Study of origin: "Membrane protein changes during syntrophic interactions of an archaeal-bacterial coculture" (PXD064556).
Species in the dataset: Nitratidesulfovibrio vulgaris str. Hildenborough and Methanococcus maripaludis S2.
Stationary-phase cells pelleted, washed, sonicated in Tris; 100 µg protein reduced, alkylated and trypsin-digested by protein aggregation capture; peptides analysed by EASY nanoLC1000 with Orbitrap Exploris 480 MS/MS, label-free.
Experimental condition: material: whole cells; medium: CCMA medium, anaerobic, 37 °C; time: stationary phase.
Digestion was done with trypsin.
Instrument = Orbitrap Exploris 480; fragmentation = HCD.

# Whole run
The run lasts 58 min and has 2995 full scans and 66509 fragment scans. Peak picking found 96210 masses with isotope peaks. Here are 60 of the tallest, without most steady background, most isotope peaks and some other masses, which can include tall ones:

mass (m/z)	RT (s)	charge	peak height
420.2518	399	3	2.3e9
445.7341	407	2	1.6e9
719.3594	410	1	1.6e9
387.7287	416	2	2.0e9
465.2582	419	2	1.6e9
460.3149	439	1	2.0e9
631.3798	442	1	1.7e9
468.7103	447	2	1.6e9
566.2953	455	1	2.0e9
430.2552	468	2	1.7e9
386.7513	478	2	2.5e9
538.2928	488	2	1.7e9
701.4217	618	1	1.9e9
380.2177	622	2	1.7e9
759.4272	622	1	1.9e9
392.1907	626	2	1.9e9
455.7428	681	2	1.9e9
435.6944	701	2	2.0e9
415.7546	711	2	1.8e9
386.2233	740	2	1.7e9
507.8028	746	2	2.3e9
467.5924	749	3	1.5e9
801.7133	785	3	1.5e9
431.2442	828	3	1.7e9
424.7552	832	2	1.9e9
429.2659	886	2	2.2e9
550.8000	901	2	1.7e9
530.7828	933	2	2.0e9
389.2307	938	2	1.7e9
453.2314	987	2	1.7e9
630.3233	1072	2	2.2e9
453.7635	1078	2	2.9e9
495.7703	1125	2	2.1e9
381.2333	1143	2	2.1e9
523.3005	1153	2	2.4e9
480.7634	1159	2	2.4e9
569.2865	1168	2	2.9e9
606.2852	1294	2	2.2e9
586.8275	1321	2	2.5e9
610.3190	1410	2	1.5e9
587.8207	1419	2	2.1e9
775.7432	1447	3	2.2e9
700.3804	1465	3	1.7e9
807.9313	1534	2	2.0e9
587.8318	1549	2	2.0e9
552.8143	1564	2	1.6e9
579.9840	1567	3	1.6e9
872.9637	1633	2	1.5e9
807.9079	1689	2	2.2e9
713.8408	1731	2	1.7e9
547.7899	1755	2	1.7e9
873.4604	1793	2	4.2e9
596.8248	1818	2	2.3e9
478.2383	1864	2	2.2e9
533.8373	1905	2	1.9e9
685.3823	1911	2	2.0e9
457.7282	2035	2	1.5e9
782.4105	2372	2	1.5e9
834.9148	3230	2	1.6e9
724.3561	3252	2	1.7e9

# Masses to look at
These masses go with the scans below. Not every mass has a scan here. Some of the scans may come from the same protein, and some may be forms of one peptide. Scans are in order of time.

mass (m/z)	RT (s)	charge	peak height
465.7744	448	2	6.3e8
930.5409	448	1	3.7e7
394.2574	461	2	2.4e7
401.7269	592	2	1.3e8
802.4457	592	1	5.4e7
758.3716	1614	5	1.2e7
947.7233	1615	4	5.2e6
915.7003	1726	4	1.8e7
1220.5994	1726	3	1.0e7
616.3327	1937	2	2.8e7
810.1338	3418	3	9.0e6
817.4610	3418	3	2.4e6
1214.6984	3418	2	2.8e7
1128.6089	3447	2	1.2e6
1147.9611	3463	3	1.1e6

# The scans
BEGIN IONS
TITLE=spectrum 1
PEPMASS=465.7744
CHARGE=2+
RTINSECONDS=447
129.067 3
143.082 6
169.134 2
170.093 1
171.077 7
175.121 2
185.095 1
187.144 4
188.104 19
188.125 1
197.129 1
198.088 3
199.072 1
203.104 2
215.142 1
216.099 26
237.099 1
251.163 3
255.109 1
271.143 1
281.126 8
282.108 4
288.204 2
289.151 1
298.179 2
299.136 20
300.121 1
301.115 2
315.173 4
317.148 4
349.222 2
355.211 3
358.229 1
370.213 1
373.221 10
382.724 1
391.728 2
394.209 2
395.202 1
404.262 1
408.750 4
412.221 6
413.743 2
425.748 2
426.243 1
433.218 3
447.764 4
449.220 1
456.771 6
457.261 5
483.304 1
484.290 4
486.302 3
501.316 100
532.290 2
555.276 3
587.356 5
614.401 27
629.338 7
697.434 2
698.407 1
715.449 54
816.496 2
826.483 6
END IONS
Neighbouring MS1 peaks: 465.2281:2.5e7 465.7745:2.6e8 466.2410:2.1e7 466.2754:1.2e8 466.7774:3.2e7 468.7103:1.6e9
Annotated peaks: 404.262 y3 +TRK, 501.316 y4 +P, 251.163 y4 2+, 614.401 y5 +I, 715.449 y6 +T, 358.229 y6 2+, 816.496 y7 +T, 408.750 y7 2+, 216.099 b2 +NT, 317.148 b3 +T, 483.304 y4-H2O, 484.290 y4-NH3, 697.434 y6-H2O, 349.222 y6-H2O 2+, 198.088 b2-H2O, 199.072 b2-NH3, 299.136 b3-H2O, 300.121 b3-NH3, 412.221 b4-H2O, 188.104 a2, 289.151 a3, 456.771 parent-H2O 2+, 457.261 parent-NH3 2+, 187.144 internal TI-CO, 197.129 internal TI-H2O, 203.104 internal TT, 215.142 internal TI, 355.211 internal PTR
Peptide call: NTTIPTRK
Estimated probability: 99%
Source protein: Chaperone protein DnaK (dnaK, Q72DW8, Nitratidesulfovibrio vulgaris)
Likely interfering peptide: AGGDPVGNSR, 2+, precursor 465.23. Ions: 129.067 b2, 175.121 y1, 301.115 b4, 433.218 y4, 532.290 y5, 629.338 y6

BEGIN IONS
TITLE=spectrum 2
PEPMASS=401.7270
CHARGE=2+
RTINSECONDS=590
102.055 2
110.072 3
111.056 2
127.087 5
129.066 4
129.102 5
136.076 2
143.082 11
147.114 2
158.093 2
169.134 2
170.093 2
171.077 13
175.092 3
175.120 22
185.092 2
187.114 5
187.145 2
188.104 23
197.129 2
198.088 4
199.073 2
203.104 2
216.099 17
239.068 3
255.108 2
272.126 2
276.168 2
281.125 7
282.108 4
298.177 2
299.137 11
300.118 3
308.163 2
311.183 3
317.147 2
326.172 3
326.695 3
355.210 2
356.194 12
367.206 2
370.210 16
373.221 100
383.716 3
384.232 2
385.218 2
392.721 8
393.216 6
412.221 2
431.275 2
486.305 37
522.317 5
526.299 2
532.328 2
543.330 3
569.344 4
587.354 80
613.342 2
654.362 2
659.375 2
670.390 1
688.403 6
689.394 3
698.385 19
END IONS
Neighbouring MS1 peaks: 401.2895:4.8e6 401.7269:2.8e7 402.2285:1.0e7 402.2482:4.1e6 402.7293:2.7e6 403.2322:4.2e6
Relative to scan 1, this peptide measures about 128.09 Da lighter. The peaks in common include scan 1's b2 and b3. Moved by the same mass: that scan's y3 to 276.168 (y2 here), y4 to 373.221 (y3 here), y5 to 486.305 (y4 here), y6 to 587.354 (y5 here), y7 to 688.403 (y6 here).
Annotated peaks: 175.120 y1 +R, 276.168 y2 +T, 373.221 y3 +P, 486.305 y4 +I, 587.354 y5 +T, 688.403 y6 +T, 216.099 b2 +NT, 317.147 b3 +T, 158.093 y1-NH3, 355.210 y3-H2O, 356.194 y3-NH3, 569.344 y5-H2O, 670.390 y6-H2O, 198.088 b2-H2O, 199.073 b2-NH3, 299.137 b3-H2O, 300.118 b3-NH3, 412.221 b4-H2O, 188.104 a2, 392.721 parent-H2O 2+, 393.216 parent-NH3 2+, 185.092 internal TT-H2O, 203.104 internal TT
Peptide call: NTTIPTR
Estimated probability: 99%
Source protein: Chaperone protein DnaK (dnaK, Q72DW8, Nitratidesulfovibrio vulgaris)

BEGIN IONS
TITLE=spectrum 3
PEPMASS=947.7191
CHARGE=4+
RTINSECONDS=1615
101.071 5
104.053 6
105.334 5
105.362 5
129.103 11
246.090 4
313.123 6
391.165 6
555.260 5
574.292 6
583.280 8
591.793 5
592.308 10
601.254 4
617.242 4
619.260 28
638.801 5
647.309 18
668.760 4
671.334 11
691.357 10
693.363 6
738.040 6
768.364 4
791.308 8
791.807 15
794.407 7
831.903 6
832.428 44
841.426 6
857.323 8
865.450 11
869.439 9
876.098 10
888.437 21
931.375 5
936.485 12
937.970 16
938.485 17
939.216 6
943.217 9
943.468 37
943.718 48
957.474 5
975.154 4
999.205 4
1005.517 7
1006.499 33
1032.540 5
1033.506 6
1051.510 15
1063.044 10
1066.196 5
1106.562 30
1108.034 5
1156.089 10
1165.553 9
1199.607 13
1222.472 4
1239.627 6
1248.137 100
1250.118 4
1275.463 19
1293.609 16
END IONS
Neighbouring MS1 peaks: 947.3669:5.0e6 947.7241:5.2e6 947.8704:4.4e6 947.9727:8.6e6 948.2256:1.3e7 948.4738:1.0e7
Annotated peaks: 691.357 y6, 831.903 y15 2+, 888.437 y16 2+ +L, 937.970 y17 2+ +V, 1006.499 y18 2+ +H, 671.334 y18 3+, 1063.044 y19 2+ +I, 1106.562 y20 2+ +S, 738.040 y20 3+, 1199.607 y22 2+ +SV, 1248.137 y23 2+ +P, 832.428 y23 3+, 975.154 y27 3+, 1066.196 y30 3+ +TTA, 592.308 b5, 693.363 b6 +T, 794.407 b7 +T, 865.450 b8 +A, 936.485 b9 +A, 1051.510 b10 +D, 1165.553 b11 +N, 583.280 b11 2+, 1293.609 b12 +Q, 647.309 b12 2+, 957.474 b18 2+, 1156.089 b22 2+, 1239.627 y23-NH3 2+, 574.292 b5-H2O, 1033.506 b10-H2O, 638.801 b12-NH3 2+, 943.217 parent-H2O 4+, 943.468 parent-NH3 4+, 246.090 internal NM, 101.071 immonium Q, 104.053 immonium M, 943.718 parent-NH3 4+ isotope
Peptide call: KSQTFTTAADNQPSVSIHVLQGERPMASDNMTLGR
Estimated probability: 99%
Source protein: Chaperone protein DnaK (dnaK, Q72DW8, Nitratidesulfovibrio vulgaris)

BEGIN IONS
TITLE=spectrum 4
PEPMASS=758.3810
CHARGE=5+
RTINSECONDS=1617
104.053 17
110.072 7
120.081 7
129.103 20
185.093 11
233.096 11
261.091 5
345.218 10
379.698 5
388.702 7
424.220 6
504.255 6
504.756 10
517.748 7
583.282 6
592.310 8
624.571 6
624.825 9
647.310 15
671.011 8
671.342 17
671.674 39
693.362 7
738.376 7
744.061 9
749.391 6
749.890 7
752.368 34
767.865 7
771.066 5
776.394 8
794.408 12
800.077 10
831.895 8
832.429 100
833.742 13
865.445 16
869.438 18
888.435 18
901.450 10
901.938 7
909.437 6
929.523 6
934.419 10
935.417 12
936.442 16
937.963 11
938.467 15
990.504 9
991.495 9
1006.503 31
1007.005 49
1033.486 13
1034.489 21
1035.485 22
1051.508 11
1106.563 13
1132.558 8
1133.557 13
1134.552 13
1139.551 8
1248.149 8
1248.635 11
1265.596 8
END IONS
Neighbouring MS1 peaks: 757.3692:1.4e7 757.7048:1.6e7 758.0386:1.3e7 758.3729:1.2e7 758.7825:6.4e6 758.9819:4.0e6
The same neutral mass as scan 3, in a different charge state and at about the same time. The peaks in common include that scan's y15 2+, y16 2+, y17 2+, y18 2+, y18 3+, y20 2+, y23 2+ and y23 3+.
Annotated peaks: 767.865 y14 2+, 831.895 y15 2+ +Q, 888.435 y16 2+ +L, 937.963 y17 2+ +V, 1006.503 y18 2+ +H, 671.342 y18 3+, 1106.563 y20 2+ +SI, 800.077 y22 3+ +SV, 1248.149 y23 2+ +P, 832.429 y23 3+, 592.310 b5, 693.362 b6 +T, 794.408 b7 +T, 865.445 b8 +A, 1051.508 b10 +AD, 583.282 b11 2+ +N, 647.310 b12 2+ +Q, 1007.005 b19 2+, 671.674 b19 3+, 771.066 b22 3+ +LQG, 776.394 b7-H2O, 388.702 b7-H2O 2+, 424.220 b8-H2O 2+, 1033.486 b10-H2O, 1034.489 b10-NH3, 517.748 b10-NH3 2+, 185.093 internal PS, 233.096 internal MT, 104.053 immonium M, 110.072 immonium H, 120.081 immonium F, 938.467 y17 2+ isotope, 1035.485 b10-NH3 isotope
Peptide call: KSQTFTTAADNQPSVSIHVLQGERPMASDNMTLGR
Estimated probability: 90%
Source protein: Chaperone protein DnaK (dnaK, Q72DW8, Nitratidesulfovibrio vulgaris)

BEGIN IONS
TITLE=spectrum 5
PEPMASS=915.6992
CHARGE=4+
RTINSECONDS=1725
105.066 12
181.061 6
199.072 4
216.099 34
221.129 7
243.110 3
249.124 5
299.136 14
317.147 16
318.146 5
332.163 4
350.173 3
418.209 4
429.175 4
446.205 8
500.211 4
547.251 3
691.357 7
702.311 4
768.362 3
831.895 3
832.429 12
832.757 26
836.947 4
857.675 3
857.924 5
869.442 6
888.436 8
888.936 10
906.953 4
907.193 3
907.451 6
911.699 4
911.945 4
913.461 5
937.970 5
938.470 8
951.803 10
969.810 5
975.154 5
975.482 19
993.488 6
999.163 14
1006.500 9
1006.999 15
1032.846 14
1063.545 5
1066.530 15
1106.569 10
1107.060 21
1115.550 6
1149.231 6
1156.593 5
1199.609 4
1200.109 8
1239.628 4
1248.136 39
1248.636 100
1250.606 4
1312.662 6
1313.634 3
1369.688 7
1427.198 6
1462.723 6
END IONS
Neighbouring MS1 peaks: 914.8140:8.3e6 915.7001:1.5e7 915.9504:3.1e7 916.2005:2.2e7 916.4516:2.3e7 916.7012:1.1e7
Compared with scan 3, this peptide measures about 128.08 Da lighter. The peaks in common include that scan's y16 2+, y17 2+, y18 2+, y20 2+, y22 2+, y23 2+, y23 3+ and y27 3+.
Annotated peaks: 691.357 y6, 831.895 y15 2+, 888.436 y16 2+ +L, 937.970 y17 2+ +V, 1006.500 y18 2+ +H, 1106.569 y20 2+ +SI, 1199.609 y22 2+ +SV, 1248.136 y23 2+ +P, 832.429 y23 3+, 975.154 y27 3+, 216.099 b2 +SQ, 317.147 b3 +T, 1063.545 b20 2+, 1239.628 y23-NH3 2+, 199.072 b2-NH3, 299.136 b3-H2O, 446.205 b4-H2O, 547.251 b5-H2O, 332.163 internal TFT-H2O, 350.173 internal TFT, 429.175 internal ADNQ, 832.757 y23 3+ isotope, 888.936 y16 2+ isotope, 938.470 y17 2+ isotope, 1006.999 y18 2+ isotope, 1200.109 y22 2+ isotope, 1248.636 y23 2+ isotope
Peptide call: SQTFTTAADNQPSVSIHVLQGERPMASDNMTLGR
Estimated probability: 90%
Source protein: Chaperone protein DnaK (dnaK, Q72DW8, Nitratidesulfovibrio vulgaris)

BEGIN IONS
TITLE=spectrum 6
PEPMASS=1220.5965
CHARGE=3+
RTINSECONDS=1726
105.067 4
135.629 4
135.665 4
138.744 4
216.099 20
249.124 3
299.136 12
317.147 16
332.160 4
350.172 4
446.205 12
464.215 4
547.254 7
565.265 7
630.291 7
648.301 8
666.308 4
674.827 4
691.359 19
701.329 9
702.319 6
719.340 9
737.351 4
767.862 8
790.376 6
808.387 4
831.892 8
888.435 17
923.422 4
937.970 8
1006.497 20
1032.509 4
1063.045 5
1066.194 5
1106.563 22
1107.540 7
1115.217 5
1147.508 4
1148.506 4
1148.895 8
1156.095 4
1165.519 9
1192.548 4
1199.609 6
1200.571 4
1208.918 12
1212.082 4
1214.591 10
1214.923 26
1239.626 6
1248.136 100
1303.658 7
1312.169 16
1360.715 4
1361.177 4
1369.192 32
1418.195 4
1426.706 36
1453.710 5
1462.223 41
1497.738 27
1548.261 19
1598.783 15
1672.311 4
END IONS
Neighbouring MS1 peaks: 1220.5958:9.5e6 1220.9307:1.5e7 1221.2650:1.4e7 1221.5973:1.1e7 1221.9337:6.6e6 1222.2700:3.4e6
The same neutral mass as scan 5, at another charge and at about the same time. Shared peaks include scan 5's y6, y15 2+, y16 2+, y17 2+, y18 2+, y20 2+, y22 2+ and y23 2+.
Annotated peaks: 691.359 y6, 1192.548 y11, 674.827 y12 2+ +R, 767.862 y14 2+ +GE, 831.892 y15 2+ +Q, 888.435 y16 2+ +L, 937.970 y17 2+ +V, 1006.497 y18 2+ +H, 1063.045 y19 2+ +I, 1106.563 y20 2+ +S, 1156.095 y21 2+ +V, 1199.609 y22 2+ +S, 1248.136 y23 2+ +P, 1312.169 y24 2+ +Q, 1369.192 y25 2+ +N, 1426.706 y26 2+ +D, 1462.223 y27 2+ +A, 1497.738 y28 2+ +A, 1548.261 y29 2+ +T, 1598.783 y30 2+ +T, 1672.311 y31 2+ +F, 1115.217 y31 3+, 1148.895 y32 3+ +T, 216.099 b2 +SQ, 317.147 b3 +T, 464.215 b4 +F, 565.265 b5 +T, 666.308 b6 +T, 737.351 b7 +A, 808.387 b8 +A, 923.422 b9 +D, 1165.519 b11 +NQ, 1239.626 y23-NH3 2+, 1303.658 y24-NH3 2+, 1418.195 y26-NH3 2+, 1453.710 y27-NH3 2+, 299.136 b3-H2O, 446.205 b4-H2O, 547.254 b5-H2O, 648.301 b6-H2O, 719.340 b7-H2O, 790.376 b8-H2O, 1147.508 b11-H2O, 1214.591 parent-H2O 3+, 1214.923 parent-NH3 3+, 249.124 internal TF, 332.160 internal TFT-H2O, 350.172 internal TFT, 1148.506 b11-H2O isotope
Peptide call: SQTFTTAADNQPSVSIHVLQGERPMASDNMTLGR
Estimated probability: 99%
Source protein: Chaperone protein DnaK (dnaK, Q72DW8, Nitratidesulfovibrio vulgaris)

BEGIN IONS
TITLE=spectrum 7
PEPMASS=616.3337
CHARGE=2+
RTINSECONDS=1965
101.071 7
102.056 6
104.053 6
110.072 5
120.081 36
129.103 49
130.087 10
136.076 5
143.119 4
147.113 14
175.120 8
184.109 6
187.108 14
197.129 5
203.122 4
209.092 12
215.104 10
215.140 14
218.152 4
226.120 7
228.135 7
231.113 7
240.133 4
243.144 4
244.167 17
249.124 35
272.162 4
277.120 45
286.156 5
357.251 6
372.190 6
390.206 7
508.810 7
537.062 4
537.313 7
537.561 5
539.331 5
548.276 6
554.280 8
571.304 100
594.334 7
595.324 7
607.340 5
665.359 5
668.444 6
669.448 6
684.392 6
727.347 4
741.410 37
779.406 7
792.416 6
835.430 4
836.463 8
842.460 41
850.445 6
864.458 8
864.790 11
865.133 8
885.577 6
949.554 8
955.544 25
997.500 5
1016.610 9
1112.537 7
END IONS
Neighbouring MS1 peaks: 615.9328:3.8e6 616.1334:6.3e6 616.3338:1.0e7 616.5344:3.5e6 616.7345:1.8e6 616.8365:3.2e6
Annotated peaks: 175.120 y1 +R, 571.304 y5, 286.156 y5 2+, 684.392 y6 +I, 741.410 y7 +G, 842.460 y8 +T, 955.544 y9 +L, 277.120 b2 +FE, 390.206 b3 +L, 548.276 b5 +TG, 554.280 y5-NH3, 372.190 b3-H2O, 249.124 a2, 197.129 internal LT-H2O, 215.140 internal LT, 272.162 internal LTG, 102.056 immonium E, 104.053 immonium M, 120.081 immonium F
Peptide call: FELTGIPPAMR
Estimated probability: 99%
Source protein: Chaperone protein DnaK (dnaK, Q72DW8, Nitratidesulfovibrio vulgaris)

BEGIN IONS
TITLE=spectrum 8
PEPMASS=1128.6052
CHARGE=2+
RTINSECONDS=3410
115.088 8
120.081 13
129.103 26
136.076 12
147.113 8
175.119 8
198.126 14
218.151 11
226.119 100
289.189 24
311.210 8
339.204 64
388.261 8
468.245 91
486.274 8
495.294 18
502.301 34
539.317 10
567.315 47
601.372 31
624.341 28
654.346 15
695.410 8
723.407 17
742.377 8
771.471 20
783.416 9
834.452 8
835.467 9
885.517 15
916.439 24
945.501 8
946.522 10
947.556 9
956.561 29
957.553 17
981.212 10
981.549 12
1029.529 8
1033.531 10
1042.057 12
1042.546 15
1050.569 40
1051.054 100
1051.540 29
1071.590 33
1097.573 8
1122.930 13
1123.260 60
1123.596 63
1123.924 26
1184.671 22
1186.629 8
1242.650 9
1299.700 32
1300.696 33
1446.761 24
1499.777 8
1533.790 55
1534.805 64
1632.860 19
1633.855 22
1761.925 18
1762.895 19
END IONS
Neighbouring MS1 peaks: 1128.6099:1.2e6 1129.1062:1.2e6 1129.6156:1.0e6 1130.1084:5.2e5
Annotated peaks: 147.113 y1 +K, 218.151 y2 +A, 289.189 y3 +A, 388.261 y4 +V, 502.301 y5 +N, 601.372 y6 +V, 771.471 y8 +GI, 885.517 y9 +N, 956.561 y10 +A, 1071.590 y11 +D, 1184.671 y12 +I, 1299.700 y13 +D, 1446.761 y14 +F, 1533.790 y15 +S, 1632.860 y16 +V, 1761.925 y17 +E, 1050.569 y20 2+ +PQI, 495.294 b5, 624.341 b6 +E, 723.407 b7 +V, 1042.057 y20-NH3 2+, 129.103 a2, 695.410 a7, 339.204 internal PQI, 468.245 internal PQIE, 567.315 internal PQIEV, 654.346 internal PQIEVS, 120.081 immonium F, 1300.696 y13 isotope, 1534.805 y15 isotope, 1633.855 y16 isotope
Peptide call: GVPQIEVSFDIDANGIVNVAAK
Estimated probability: 99%
Source protein: Chaperone protein DnaK (dnaK, Q72DW8, Nitratidesulfovibrio vulgaris)

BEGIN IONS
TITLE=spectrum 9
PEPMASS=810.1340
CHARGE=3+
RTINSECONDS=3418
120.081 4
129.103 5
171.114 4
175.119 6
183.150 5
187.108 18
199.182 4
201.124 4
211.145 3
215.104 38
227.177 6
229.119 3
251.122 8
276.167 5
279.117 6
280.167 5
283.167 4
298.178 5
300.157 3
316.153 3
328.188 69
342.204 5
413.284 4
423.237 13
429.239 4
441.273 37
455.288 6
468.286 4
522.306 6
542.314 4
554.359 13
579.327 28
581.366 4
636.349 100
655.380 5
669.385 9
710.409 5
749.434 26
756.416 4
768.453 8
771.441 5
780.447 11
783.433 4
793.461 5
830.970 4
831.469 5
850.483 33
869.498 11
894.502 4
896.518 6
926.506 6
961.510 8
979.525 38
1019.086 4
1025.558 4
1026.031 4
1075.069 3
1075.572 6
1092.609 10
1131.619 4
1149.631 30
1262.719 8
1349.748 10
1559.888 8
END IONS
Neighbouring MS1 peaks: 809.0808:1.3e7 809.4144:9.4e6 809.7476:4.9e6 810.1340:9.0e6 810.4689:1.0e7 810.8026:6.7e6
Annotated peaks: 175.119 y1 +R, 276.167 y2 +T, 423.237 y3 +F, 522.306 y4 +V, 579.327 y5 +G, 636.349 y6 +G, 749.434 y7 +L, 850.483 y8 +T, 979.525 y9 +E, 1092.609 y10 +I, 1149.631 y11 +G, 1262.719 y12 +L, 1349.748 y13 +S, 1559.888 y15 +PL, 780.447 y15 2+, 830.970 y16 2+ +T, 215.104 b2 +DV, 328.188 b3 +L, 441.273 b4 +L, 554.359 b5 +L, 669.385 b6 +D, 768.453 b7 +V, 869.498 b8 +T, 961.510 y9-H2O, 1131.619 y11-H2O, 771.441 y15-H2O 2+, 187.108 a2, 171.114 internal LG, 183.150 internal PL-CO, 199.182 internal LL-CO, 201.124 internal VT, 211.145 internal PL, 227.177 internal LL, 229.119 internal LD, 280.167 internal VTP-H2O, 298.178 internal VTP, 300.157 internal GIE, 316.153 internal DVT, 342.204 internal LLD, 429.239 internal LDVT, 455.288 internal LLLD, 468.286 internal PLSLG, 581.366 internal PLSLGI, 120.081 immonium F, 831.469 y16 2+ isotope
Peptide call: DVLLLDVTPLSLGIETLGGVFTR
Estimated probability: 99%
Source protein: Chaperone protein DnaK (dnaK, Q72DW8, Nitratidesulfovibrio vulgaris)

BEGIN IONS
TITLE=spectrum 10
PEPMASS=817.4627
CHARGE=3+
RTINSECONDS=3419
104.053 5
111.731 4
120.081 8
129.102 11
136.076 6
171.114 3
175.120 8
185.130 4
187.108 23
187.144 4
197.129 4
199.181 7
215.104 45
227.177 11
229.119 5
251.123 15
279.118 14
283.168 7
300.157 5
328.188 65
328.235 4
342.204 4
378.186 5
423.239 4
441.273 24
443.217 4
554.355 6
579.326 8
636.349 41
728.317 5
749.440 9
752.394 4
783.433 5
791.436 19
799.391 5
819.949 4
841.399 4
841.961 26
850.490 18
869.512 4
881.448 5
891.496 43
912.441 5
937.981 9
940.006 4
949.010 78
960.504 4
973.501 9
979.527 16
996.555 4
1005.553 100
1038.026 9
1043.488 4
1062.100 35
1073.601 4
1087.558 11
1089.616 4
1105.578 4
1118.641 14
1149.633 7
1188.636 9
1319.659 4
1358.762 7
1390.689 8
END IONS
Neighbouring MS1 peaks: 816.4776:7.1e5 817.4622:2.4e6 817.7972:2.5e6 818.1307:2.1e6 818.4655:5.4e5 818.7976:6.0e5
Annotated peaks: none made
Peptide call: none found

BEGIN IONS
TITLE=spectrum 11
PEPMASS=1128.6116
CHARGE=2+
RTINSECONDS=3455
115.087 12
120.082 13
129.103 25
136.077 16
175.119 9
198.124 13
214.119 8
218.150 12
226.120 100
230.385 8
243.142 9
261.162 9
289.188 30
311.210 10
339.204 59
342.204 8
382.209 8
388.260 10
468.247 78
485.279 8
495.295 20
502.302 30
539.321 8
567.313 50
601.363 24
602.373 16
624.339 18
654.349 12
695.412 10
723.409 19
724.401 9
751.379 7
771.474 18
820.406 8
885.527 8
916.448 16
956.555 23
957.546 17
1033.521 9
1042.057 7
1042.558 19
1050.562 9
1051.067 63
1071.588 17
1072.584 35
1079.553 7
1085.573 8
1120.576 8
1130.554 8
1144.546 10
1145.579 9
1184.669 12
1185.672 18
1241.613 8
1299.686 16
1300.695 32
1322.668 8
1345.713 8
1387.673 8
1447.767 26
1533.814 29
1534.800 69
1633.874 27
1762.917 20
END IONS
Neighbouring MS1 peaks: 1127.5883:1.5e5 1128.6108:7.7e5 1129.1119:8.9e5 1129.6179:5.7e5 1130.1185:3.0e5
Same precursor as scan 8. Shared peaks include scan 8's y8, y9, y10, y11, y12, y13, y15 and y20 2+.
Annotated peaks: 218.150 y2 +AK, 289.188 y3 +A, 388.260 y4 +V, 502.302 y5 +N, 601.363 y6 +V, 771.474 y8 +GI, 885.527 y9 +N, 956.555 y10 +A, 1071.588 y11 +D, 1184.669 y12 +I, 1299.686 y13 +D, 1533.814 y15 +SF, 1050.562 y20 2+, 382.209 b4, 495.295 b5 +I, 624.339 b6 +E, 723.409 b7 +V, 485.279 y5-NH3, 1042.057 y20-NH3 2+, 129.103 a2, 695.412 a7, 339.204 internal PQI, 342.204 internal IEV, 468.247 internal PQIE, 567.313 internal PQIEV, 654.349 internal PQIEVS, 120.082 immonium F, 1185.672 y12 isotope
Peptide call: GVPQIEVSFDIDANGIVNVAAK
Estimated probability: 90%
Source protein: Chaperone protein DnaK (dnaK, Q72DW8, Nitratidesulfovibrio vulgaris)

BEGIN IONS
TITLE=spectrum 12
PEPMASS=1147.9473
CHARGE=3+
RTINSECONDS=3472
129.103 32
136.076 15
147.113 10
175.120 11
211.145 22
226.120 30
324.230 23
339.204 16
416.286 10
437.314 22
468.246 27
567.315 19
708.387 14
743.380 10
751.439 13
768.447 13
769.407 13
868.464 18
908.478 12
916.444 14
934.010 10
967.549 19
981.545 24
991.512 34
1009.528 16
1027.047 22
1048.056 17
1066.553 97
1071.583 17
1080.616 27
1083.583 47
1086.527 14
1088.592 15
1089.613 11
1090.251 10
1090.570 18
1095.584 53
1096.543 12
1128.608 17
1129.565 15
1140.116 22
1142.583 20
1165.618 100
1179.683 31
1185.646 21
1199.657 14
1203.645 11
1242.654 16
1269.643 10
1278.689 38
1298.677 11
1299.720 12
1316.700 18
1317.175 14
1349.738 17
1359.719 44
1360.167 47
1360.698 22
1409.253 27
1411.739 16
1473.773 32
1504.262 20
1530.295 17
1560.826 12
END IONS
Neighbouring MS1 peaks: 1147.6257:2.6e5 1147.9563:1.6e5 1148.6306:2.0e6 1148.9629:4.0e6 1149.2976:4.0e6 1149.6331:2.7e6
Annotated peaks: 175.120 y1 +R, 1088.592 y10, 1203.645 y11 +D, 1128.608 y22 2+, 1242.654 y24 2+ +DI, 1359.719 y26 2+ +SF, 1409.253 y27 2+ +V, 1473.773 y28 2+ +E, 1530.295 y29 2+ +I, 1095.584 y31 3+ +PQ, 1071.583 y10-NH3, 1185.646 y11-H2O, 1027.047 y20-NH3 2+, 129.103 a2
Peptide call: GVPQIEVSFDIDANGIVNVAAKDLGTGKEQSIR via the M+1 peak
Estimated probability: 90%
Source protein: Chaperone protein DnaK (dnaK, Q72DW8, Nitratidesulfovibrio vulgaris)

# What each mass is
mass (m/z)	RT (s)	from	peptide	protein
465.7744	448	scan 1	NTTIPTRK	dnaK
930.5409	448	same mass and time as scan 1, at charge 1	NTTIPTRK	dnaK
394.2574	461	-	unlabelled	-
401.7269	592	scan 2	NTTIPTR	dnaK
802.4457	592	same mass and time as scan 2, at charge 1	NTTIPTR	dnaK
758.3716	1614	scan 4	KSQTFTTAADNQPSVSIHVLQGERPMASDNMTLGR	dnaK
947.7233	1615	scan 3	KSQTFTTAADNQPSVSIHVLQGERPMASDNMTLGR	dnaK
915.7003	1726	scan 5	SQTFTTAADNQPSVSIHVLQGERPMASDNMTLGR	dnaK
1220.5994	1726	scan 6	SQTFTTAADNQPSVSIHVLQGERPMASDNMTLGR	dnaK
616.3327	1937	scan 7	FELTGIPPAMR	dnaK
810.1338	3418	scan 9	DVLLLDVTPLSLGIETLGGVFTR	dnaK
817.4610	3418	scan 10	unlabelled	-
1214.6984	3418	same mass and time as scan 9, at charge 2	DVLLLDVTPLSLGIETLGGVFTR	dnaK
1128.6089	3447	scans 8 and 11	GVPQIEVSFDIDANGIVNVAAK	dnaK
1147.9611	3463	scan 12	GVPQIEVSFDIDANGIVNVAAKDLGTGKEQSIR via the M+1 peak	dnaK

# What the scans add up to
- Scans 1, 2, 3, 4, 5, 6, 7, 8, 9, 11 and 12: 8 peptides of Chaperone protein DnaK (dnaK, Q72DW8, Nitratidesulfovibrio vulgaris). These scans cover residues 383-405 and 410-495 of its 636 residues.